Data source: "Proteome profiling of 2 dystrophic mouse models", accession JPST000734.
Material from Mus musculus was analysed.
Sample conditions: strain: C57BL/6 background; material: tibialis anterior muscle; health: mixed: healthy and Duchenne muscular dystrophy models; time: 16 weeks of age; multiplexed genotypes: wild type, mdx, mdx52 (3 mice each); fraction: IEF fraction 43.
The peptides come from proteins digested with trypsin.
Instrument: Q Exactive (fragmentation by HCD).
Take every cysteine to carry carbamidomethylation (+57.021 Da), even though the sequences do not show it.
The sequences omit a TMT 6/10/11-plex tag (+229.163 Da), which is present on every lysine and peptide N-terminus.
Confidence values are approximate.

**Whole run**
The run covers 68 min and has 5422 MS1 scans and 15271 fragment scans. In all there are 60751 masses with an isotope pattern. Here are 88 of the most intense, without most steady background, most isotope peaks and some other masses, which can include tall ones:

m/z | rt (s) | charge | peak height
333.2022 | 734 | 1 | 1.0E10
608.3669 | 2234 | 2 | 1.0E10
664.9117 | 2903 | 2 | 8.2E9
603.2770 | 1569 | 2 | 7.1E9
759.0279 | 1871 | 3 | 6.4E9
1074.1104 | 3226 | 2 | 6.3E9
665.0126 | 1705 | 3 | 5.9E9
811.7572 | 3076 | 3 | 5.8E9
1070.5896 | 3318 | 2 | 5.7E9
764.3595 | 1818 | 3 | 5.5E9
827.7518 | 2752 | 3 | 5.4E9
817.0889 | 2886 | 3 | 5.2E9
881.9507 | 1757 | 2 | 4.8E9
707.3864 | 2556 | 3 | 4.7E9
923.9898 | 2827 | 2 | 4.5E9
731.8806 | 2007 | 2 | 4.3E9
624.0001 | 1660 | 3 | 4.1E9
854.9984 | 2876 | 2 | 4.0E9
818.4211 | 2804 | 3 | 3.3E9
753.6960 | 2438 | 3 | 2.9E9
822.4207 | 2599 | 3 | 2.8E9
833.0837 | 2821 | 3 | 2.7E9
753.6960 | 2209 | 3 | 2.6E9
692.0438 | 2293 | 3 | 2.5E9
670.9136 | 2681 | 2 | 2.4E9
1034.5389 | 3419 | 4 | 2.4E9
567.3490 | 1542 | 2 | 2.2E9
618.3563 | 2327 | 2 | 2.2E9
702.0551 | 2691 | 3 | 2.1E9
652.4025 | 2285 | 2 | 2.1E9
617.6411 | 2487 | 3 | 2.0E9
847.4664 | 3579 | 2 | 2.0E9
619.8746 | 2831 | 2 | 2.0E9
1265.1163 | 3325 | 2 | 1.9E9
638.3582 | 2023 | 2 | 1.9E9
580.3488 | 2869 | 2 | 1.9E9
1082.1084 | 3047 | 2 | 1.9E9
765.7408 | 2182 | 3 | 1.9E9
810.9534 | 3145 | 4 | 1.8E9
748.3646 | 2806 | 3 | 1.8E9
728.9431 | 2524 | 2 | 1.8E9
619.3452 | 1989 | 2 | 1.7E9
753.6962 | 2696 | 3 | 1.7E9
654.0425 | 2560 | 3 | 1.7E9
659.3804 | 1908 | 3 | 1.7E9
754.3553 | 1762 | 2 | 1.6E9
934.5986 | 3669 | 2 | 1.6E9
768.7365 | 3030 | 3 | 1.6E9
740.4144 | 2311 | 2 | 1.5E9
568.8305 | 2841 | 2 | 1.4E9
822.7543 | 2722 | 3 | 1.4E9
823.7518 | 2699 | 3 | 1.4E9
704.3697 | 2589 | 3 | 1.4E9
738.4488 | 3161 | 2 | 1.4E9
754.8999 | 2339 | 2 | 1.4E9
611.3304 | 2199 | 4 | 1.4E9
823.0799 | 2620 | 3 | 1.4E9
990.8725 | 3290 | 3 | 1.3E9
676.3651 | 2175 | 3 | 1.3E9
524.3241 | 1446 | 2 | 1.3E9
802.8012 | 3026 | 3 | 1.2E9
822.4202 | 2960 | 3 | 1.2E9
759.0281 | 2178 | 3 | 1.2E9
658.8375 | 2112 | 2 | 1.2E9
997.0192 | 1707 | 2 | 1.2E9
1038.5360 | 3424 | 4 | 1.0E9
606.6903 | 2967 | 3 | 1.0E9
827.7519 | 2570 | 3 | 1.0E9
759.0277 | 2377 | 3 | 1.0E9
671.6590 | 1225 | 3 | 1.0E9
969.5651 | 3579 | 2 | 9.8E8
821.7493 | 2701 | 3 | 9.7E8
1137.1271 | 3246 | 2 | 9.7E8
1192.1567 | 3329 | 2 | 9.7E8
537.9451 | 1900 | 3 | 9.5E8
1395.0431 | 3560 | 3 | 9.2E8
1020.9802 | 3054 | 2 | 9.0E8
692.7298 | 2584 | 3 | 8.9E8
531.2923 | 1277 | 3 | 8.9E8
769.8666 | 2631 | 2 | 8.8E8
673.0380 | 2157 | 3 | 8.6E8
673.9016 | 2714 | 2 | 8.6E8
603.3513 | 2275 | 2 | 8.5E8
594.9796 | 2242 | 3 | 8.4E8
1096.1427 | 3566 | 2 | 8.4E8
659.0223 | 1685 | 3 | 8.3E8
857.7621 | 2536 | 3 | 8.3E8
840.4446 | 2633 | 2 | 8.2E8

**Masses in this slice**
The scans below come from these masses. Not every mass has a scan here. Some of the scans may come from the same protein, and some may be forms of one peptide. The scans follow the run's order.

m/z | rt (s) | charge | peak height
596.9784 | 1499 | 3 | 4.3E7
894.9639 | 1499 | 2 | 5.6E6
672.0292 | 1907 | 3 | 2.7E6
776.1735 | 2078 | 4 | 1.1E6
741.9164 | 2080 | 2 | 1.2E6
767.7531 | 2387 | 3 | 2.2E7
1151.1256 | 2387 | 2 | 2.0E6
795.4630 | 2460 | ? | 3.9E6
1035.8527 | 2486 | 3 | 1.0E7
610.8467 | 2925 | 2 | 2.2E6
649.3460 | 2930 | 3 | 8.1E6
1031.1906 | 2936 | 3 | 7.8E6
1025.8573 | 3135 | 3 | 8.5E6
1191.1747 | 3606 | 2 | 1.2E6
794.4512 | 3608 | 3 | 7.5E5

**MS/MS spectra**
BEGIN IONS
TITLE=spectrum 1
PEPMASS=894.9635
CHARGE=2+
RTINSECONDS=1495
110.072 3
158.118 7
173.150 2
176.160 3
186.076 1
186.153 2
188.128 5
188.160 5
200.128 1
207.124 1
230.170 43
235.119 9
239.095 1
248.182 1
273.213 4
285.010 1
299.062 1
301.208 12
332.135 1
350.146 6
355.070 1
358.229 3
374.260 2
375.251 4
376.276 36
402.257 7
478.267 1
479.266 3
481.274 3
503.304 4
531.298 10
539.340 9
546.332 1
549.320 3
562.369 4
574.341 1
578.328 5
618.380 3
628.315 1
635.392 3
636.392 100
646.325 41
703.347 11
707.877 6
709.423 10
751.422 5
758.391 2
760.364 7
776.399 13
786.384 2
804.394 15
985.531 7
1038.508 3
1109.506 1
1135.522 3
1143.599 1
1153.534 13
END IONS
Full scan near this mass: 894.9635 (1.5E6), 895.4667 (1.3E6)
Interpreted peaks: imm(H) = 110.072, int PH-CO = 207.124, cleaved tag = 230.170, int PH = 235.119, a1+ = 273.213, b1+ = 301.208, int PHD = 350.146, a2+ = 374.260, y1+ = 376.276, b2+ = 402.257, a3+ = 503.304, b3+ = 531.298, y2+ = 539.340, y3-H2O+ = 618.380, b4-H2O+ = 628.315, y3+ = 636.392, b4+ = 646.325, b5+ = 703.347, y4+ = 751.422, a6+ = 776.399, b6-H2O+ = 786.384, b6+ = 804.394, y6+ = 985.531, b8+ = 1038.508, b9-H2O+ = 1135.522, y8+ = 1143.599, b9+ = 1153.534
Sequences that fit:
* ATEDGTPHDPYK | 99%

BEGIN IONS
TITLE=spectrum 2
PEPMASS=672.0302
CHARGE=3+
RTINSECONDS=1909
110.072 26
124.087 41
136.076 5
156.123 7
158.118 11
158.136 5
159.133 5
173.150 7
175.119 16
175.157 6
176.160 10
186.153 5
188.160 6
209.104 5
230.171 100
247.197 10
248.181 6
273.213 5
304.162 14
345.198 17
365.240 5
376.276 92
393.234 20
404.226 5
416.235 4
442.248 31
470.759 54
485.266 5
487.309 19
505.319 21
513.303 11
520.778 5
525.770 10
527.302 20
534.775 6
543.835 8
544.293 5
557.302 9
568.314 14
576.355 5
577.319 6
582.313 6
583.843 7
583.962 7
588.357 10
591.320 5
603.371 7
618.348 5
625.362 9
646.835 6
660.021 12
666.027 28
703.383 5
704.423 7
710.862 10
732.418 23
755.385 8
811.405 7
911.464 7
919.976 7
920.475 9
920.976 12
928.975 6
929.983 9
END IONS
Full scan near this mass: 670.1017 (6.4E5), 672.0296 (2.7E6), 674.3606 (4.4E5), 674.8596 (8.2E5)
Interpreted peaks: cleaved tag = 230.171, b1+ = 345.198, y1+ = 376.276, b2+ = 416.235, y2-H2O+ = 487.309, y2+ = 505.319, b5-H2O++ = 525.770, b5++ = 534.775, b3+ = 544.293, y10+++ = 557.302, y3+ = 576.355, b6-H2O++ = 582.313, b6++ = 591.320, b7-H2O++ = 646.835, prec-H2O+++ = 666.027, b8-H2O++ = 710.862, b9++ = 755.385
Sequences that fit:
* DAQEKLEQAEK plus a calcium ion in place of two protons (+37.947 Da), site not determined | 90%

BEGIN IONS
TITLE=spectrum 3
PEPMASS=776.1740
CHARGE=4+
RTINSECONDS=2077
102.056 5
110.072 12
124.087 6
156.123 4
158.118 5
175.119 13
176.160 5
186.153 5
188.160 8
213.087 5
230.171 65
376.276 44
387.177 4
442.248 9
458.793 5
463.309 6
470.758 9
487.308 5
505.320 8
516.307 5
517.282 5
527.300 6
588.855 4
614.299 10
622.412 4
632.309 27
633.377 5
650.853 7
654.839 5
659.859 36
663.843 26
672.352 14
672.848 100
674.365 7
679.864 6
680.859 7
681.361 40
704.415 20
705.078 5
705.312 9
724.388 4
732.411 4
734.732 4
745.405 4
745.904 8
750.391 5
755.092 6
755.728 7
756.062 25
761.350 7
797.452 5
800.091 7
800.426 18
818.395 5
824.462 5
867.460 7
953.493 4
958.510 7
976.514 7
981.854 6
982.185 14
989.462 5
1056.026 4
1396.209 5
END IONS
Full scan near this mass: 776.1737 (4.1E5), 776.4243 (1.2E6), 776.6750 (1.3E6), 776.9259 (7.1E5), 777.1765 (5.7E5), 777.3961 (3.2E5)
Interpreted peaks: imm(E) = 102.056, cleaved tag = 230.171, y1+ = 376.276, y2-H2O+ = 487.308, y2+ = 505.320, b3+ = 517.282, y6++ = 588.855, b4-H2O+ = 614.299, b4+ = 632.309, y3+ = 633.377, y4+ = 704.415, y12+++ = 705.078, b5+ = 761.350, b15+++ = 800.091, b15+++ isotope = 800.426, b7+ = 989.462
Sequences that fit:
* GTEDEVEKYSE[+14.0157]SVKDAQEK | 70%
* GTEDEVEKYSESVKD[+14.0157]AQEK | 10%
* GTEDEVE[+14.0157]KYSESVKDAQEK | 5%
The doubt is over which residue is modified.

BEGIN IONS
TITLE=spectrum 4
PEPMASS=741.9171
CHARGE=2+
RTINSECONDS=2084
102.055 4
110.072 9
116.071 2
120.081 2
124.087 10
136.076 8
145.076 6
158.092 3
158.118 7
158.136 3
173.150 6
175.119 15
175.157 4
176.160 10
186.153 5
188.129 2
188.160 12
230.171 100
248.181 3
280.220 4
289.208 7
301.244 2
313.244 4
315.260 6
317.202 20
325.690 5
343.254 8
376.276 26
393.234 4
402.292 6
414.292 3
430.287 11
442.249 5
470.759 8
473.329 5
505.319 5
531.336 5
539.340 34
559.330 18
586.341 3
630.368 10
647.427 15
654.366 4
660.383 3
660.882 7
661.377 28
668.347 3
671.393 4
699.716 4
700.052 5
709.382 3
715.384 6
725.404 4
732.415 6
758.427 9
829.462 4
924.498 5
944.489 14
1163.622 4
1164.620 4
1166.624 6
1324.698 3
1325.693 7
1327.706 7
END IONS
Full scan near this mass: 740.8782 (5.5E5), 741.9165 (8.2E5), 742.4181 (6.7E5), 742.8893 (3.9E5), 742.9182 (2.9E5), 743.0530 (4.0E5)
Interpreted peaks: imm(E) = 102.055, imm(Y) = 136.076, cleaved tag = 230.171, a1+ = 289.208, b1+ = 317.202, a2+ = 402.292, b2+ = 430.287, a3+ = 531.336, y2+ = 539.340, b3+ = 559.330, b4+ = 630.368, y3+ = 654.366, y4+ = 725.404, b5+ = 758.427, b6+ = 829.462, y6+ = 924.498, b7+ = 944.489, y8+ = 1166.624
Sequences that fit:
* SLEAQADKY | 99%

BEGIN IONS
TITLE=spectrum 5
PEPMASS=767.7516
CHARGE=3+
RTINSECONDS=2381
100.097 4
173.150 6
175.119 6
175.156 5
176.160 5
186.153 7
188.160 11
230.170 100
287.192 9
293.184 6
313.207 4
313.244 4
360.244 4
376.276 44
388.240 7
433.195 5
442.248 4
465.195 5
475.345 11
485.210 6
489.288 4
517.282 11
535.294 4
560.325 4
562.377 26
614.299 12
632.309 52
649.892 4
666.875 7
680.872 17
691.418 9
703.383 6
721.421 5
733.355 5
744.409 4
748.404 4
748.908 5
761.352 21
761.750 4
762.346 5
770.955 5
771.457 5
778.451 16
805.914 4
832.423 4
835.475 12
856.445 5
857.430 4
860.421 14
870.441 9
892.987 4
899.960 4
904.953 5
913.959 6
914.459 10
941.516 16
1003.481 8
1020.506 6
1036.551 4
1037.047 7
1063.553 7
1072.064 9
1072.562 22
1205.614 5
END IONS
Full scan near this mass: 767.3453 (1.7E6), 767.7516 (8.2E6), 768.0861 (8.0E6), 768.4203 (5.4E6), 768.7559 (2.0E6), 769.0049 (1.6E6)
Interpreted peaks: cleaved tag = 230.170, b1+ = 287.192, a2+ = 360.244, y1+ = 376.276, b2+ = 388.240, y2+ = 475.345, a3+ = 489.288, b3+ = 517.282, y3+ = 562.377, b4-H2O+ = 614.299, b4+ = 632.309, y7++ = 649.892, b8++ = 680.872, y4+ = 691.418, y8++ = 721.421, a5+ = 733.355, b5+ = 761.352, prec-H2O+++ = 761.750, y9++ = 770.955, y9++ isotope = 771.457, y5+ = 778.451, b10++ = 805.914, a6+ = 832.423, y10++ = 835.475, b6+ = 860.421, b11++ = 870.441, y11++ = 892.987, b12-H2O++ = 904.953, b12++ = 913.959, b12++ isotope = 914.459, y6+ = 941.516, b7+ = 1003.481
Sequences that fit:
* GTEDEVE[+14.0157]KYSESVK | 90%

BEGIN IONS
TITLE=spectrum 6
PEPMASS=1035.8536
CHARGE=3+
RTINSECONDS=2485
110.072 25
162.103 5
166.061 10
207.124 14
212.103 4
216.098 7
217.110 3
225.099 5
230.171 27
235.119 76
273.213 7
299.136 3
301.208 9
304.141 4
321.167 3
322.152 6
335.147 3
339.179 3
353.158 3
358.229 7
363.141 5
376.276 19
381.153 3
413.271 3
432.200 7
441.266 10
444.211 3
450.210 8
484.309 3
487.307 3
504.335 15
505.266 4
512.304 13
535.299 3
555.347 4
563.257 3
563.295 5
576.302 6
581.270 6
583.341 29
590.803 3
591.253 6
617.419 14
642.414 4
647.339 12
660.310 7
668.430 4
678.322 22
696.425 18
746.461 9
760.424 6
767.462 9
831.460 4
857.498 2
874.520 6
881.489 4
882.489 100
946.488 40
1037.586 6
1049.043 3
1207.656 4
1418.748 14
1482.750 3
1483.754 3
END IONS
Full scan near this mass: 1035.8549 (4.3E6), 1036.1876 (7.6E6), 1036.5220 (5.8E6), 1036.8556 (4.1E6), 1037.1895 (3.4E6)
Interpreted peaks: imm(H) = 110.072, cleaved tag = 230.171, a1+ = 273.213, int PNS = 299.136, b1+ = 301.208, int PHS-H2O = 304.141, int PHS = 322.152, int HSQ-H2O = 335.147, int HSQ = 353.158, b2+ = 358.229, y1+ = 376.276, b3-CH4SO+ = 441.266, int SQLD = 444.211, int PHSQ = 450.210, y2-NH3+ = 487.307, y2+ = 504.335, b3+ = 505.266, b4-CH4SO+ = 512.304, int PHSQL = 563.295, b4+ = 576.302, b5-CH4SO+ = 583.341, b10++ = 590.803, y3+ = 617.419, b5+ = 647.339, int PHSQLD = 678.322, b6-CH4SO+ = 696.425, y4+ = 746.461, b6+ = 760.424, b7-CH4SO+ = 767.462, b7+ = 831.460, y5-NH3+ = 857.498, y5+ = 874.520, b8-CH4SO+ = 882.489, b8+ = 946.488, y6+ = 1037.586, y8-CH4SO+ = 1207.656, y10-CH4SO+ = 1418.748, y10+ = 1482.750, y10+ isotope = 1483.754
Sequences that fit:
* AGM[+15.9949]AAIADPHSQLDPNSM[+15.9949]YQELQK | 99%

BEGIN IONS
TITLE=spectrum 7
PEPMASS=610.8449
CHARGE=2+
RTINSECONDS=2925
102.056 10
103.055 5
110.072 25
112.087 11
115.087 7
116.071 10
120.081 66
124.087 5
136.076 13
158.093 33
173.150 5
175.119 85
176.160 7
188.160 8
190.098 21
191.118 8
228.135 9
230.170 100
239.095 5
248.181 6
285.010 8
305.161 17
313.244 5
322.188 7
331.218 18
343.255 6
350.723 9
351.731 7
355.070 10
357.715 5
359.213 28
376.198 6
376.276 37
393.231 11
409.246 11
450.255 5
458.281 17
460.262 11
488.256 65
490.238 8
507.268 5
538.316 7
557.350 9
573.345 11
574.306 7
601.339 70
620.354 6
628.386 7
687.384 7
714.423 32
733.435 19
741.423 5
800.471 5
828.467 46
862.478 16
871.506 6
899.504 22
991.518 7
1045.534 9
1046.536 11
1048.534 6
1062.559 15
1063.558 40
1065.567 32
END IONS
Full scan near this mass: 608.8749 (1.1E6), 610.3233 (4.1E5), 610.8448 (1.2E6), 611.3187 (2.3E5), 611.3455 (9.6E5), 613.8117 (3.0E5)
Interpreted peaks: imm(E) = 102.056, imm(R-NH3) = 112.087, imm(F) = 120.081, y1-NH3+ = 158.093, y1+ = 175.119, int LN = 228.135, cleaved tag = 230.170, y2-NH3+ = 305.161, y2+ = 322.188, a1+ = 331.218, b1+ = 359.213, y3-NH3+ = 376.198, a2+ = 460.262, b2+ = 488.256, y4-NH3+ = 490.238, y4+ = 507.268, a3+ = 573.345, b3+ = 601.339, y5+ = 620.354, b4+ = 714.423, y6+ = 733.435, a5+ = 800.471, b5+ = 828.467, y7+ = 862.478, a6+ = 871.506, b6+ = 899.504
Sequences that fit:
* EEILNAFR | 99%

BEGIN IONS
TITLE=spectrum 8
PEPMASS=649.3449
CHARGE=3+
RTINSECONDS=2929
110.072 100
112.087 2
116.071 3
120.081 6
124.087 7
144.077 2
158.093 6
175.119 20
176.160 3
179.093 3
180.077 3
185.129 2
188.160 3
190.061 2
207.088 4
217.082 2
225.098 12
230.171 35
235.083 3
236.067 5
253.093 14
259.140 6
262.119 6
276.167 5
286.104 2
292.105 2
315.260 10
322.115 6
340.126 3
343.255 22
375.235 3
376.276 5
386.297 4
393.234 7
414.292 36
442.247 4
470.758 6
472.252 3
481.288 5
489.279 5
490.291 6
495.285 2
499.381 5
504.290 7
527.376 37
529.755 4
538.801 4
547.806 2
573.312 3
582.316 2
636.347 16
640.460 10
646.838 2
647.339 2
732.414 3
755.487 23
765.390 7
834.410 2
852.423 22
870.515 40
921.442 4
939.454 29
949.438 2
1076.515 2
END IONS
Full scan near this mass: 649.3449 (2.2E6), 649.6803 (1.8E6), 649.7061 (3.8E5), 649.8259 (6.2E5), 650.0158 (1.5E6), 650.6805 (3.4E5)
Interpreted peaks: imm(H) = 110.072, imm(R-NH3) = 112.087, imm(F) = 120.081, y1-NH3+ = 158.093, y1+ = 175.119, int AL = 185.129, int HS-H2O = 207.088, int SE = 217.082, int HS = 225.098, cleaved tag = 230.171, int N[+0.9840]H = 253.093, y2-NH3+ = 259.140, int FN = 262.119, y2+ = 276.167, a1+ = 315.260, int N[+0.9840]HS-H2O = 322.115, int N[+0.9840]HS = 340.126, b1+ = 343.255, y3+ = 375.235, a2+ = 386.297, b2+ = 414.292, y4-NH3+ = 472.252, y4+ = 489.279, b7-H2O++ = 495.285, a3+ = 499.381, b7++ = 504.290, b3+ = 527.376, y9-H2O++ = 529.755, b8-H2O++ = 538.801, b8++ = 547.806, b9-H2O++ = 582.316, y5+ = 636.347, b4+ = 640.460, b10-H2O++ = 646.838, b10-H2O++ isotope = 647.339, b5+ = 755.487, y6+ = 765.390, y7-H2O+ = 834.410, y7+ = 852.423, b6+ = 870.515, y8-H2O+ = 921.442, y8+ = 939.454, y9+ = 1076.515
Sequences that fit:
* LALLDN[+0.9840]HSSEFNVTR | 99%

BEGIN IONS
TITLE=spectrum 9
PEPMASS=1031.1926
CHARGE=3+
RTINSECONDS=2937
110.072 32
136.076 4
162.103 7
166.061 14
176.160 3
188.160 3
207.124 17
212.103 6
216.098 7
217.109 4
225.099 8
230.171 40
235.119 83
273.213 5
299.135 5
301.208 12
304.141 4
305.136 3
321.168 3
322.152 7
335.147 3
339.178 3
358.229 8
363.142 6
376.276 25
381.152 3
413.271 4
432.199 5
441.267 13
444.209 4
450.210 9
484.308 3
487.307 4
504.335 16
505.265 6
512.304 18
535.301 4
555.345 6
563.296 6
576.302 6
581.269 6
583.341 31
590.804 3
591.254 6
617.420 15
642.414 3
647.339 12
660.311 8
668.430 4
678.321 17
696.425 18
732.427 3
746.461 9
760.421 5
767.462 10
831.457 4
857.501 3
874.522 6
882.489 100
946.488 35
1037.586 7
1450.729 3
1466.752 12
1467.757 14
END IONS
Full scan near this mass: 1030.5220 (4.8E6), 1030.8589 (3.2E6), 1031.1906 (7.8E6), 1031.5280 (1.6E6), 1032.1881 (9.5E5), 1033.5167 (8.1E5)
Interpreted peaks: imm(H) = 110.072, imm(Y) = 136.076, cleaved tag = 230.171, a1+ = 273.213, int PNS = 299.135, b1+ = 301.208, int PHS-H2O = 304.141, int PHS = 322.152, b2+ = 358.229, y1+ = 376.276, b3-CH4SO+ = 441.267, int SQLD = 444.209, int PHSQ = 450.210, y2-NH3+ = 487.307, y2+ = 504.335, b3+ = 505.265, b4-CH4SO+ = 512.304, int PHSQL = 563.296, b4+ = 576.302, b5-CH4SO+ = 583.341, b10++ = 590.804, y3+ = 617.420, b5+ = 647.339, int PHSQLD = 678.321, b6-CH4SO+ = 696.425, a6+ = 732.427, y4+ = 746.461, b6+ = 760.421, b7-CH4SO+ = 767.462, b7+ = 831.457, y5-NH3+ = 857.501, y5+ = 874.522, b8-CH4SO+ = 882.489, b8+ = 946.488, y6+ = 1037.586, y10+ = 1466.752, y10+ isotope = 1467.757
Sequences that fit:
* AGM[+15.9949]AAIADPHSQLDPNSMYQELQK with an M+2 precursor | 98%

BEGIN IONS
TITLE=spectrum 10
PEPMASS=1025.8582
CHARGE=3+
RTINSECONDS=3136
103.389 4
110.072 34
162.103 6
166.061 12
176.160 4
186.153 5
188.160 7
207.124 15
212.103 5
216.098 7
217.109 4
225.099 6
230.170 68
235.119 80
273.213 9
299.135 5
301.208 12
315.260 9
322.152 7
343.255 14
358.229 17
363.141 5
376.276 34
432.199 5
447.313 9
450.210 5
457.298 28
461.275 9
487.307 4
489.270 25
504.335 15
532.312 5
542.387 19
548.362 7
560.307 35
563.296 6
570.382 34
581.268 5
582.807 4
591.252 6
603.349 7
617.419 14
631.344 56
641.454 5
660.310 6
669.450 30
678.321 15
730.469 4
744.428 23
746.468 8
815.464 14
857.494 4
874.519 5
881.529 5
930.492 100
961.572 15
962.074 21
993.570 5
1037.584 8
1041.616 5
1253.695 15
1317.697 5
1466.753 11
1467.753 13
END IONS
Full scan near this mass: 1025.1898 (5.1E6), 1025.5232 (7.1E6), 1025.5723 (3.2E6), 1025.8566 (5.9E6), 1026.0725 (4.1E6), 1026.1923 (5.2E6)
Interpreted peaks: imm(H) = 110.072, int PH-CO = 207.124, int PN = 212.103, int SQ = 216.098, int HS = 225.099, cleaved tag = 230.170, int PH = 235.119, a1+ = 273.213, int PNS = 299.135, b1+ = 301.208, int PHS = 322.152, b2+ = 358.229, y1+ = 376.276, int PHSQ = 450.210, a3+ = 461.275, y2-NH3+ = 487.307, b3+ = 489.270, y2+ = 504.335, a4+ = 532.312, b4+ = 560.307, int PHSQL = 563.296, b10++ = 582.807, a5+ = 603.349, y3+ = 617.419, b5+ = 631.344, int PHSQLD = 678.321, b6+ = 744.428, y4+ = 746.468, b7+ = 815.464, y5-NH3+ = 857.494, y5+ = 874.519, b8+ = 930.492, y6+ = 1037.584, y10+ = 1466.753, y10+ isotope = 1467.753
Sequences that fit:
* AGMAAIADPHSQLDPNSMYQELQK with an M+2 precursor | 98%

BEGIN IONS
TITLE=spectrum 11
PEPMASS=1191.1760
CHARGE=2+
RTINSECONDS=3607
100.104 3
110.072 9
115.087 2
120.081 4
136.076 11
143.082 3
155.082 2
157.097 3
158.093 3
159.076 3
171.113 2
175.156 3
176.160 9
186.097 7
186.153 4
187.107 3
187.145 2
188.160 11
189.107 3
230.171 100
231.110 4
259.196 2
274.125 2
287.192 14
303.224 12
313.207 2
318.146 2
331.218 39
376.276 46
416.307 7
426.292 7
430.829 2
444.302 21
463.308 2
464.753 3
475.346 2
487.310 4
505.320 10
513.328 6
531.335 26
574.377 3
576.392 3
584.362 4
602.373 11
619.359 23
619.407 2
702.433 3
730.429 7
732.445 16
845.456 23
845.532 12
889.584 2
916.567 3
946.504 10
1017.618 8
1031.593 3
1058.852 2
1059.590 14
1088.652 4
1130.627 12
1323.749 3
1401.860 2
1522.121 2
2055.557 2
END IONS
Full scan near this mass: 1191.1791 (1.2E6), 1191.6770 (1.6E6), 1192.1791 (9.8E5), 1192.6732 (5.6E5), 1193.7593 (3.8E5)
Interpreted peaks: imm(Y) = 136.076, int SA = 159.076, cleaved tag = 230.171, a1+ = 303.224, b1+ = 331.218, y1+ = 376.276, a2+ = 416.307, b2-H2O+ = 426.292, b2+ = 444.302, y2-H2O+ = 487.310, y2+ = 505.320, b3-H2O+ = 513.328, b3+ = 531.335, a4+ = 574.377, b4-H2O+ = 584.362, b4+ = 602.373, y3+ = 619.359, a5+ = 702.433, b5+ = 730.429, y4+ = 732.445, b6+ = 845.456, y5+ = 845.532, y6+ = 916.567, b7+ = 946.504, y7+ = 1017.618, a8+ = 1031.593, b8+ = 1059.590, y8+ = 1088.652, b9+ = 1130.627
Sequences that fit:
* TISAQDTLAYATALLNEK | 99%

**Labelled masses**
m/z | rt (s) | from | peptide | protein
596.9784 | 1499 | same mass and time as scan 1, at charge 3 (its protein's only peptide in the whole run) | ATEDGTPHDPYK | Osbp (rests on one peptide)
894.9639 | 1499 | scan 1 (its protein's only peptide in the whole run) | ATEDGTPHDPYK | Osbp (rests on one peptide)
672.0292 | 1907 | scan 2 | DAQEKLEQAEK plus a calcium ion in place of two protons (+37.947 Da), site not determined | Tpm2
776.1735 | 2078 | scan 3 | GTEDEVEKYSE[+14.0157]SVKDAQEK (site uncertain) | Tpm2
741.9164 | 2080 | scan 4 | SLEAQADKY | Tpm2
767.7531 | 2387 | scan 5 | GTEDEVE[+14.0157]KYSESVK | Tpm2
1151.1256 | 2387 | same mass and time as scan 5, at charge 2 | GTEDEVE[+14.0157]KYSESVK | Tpm2
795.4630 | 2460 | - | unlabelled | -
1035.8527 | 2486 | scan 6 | AGM[+15.9949]AAIADPHSQLDPNSM[+15.9949]YQELQK | Slc27a1
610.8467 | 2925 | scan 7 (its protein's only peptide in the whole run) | EEILNAFR | Rbm6 (rests on one peptide)
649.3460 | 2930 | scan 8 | LALLDN[+0.9840]HSSEFNVTR | Lonp1
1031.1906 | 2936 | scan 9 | AGM[+15.9949]AAIADPHSQLDPNSMYQELQK with an M+2 precursor | Slc27a1
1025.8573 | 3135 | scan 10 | AGMAAIADPHSQLDPNSMYQELQK with an M+2 precursor | Slc27a1
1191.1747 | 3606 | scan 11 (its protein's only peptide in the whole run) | TISAQDTLAYATALLNEK | Usp24 (rests on one peptide)
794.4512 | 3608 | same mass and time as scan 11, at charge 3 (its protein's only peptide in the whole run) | TISAQDTLAYATALLNEK | Usp24 (rests on one peptide)

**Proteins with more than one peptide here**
- Scans 2, 3, 4 and 5: 4 peptides of Tropomyosin beta chain (Tpm2, P58774). These scans cover residues 52-76 and 206-214 of its 284 residues.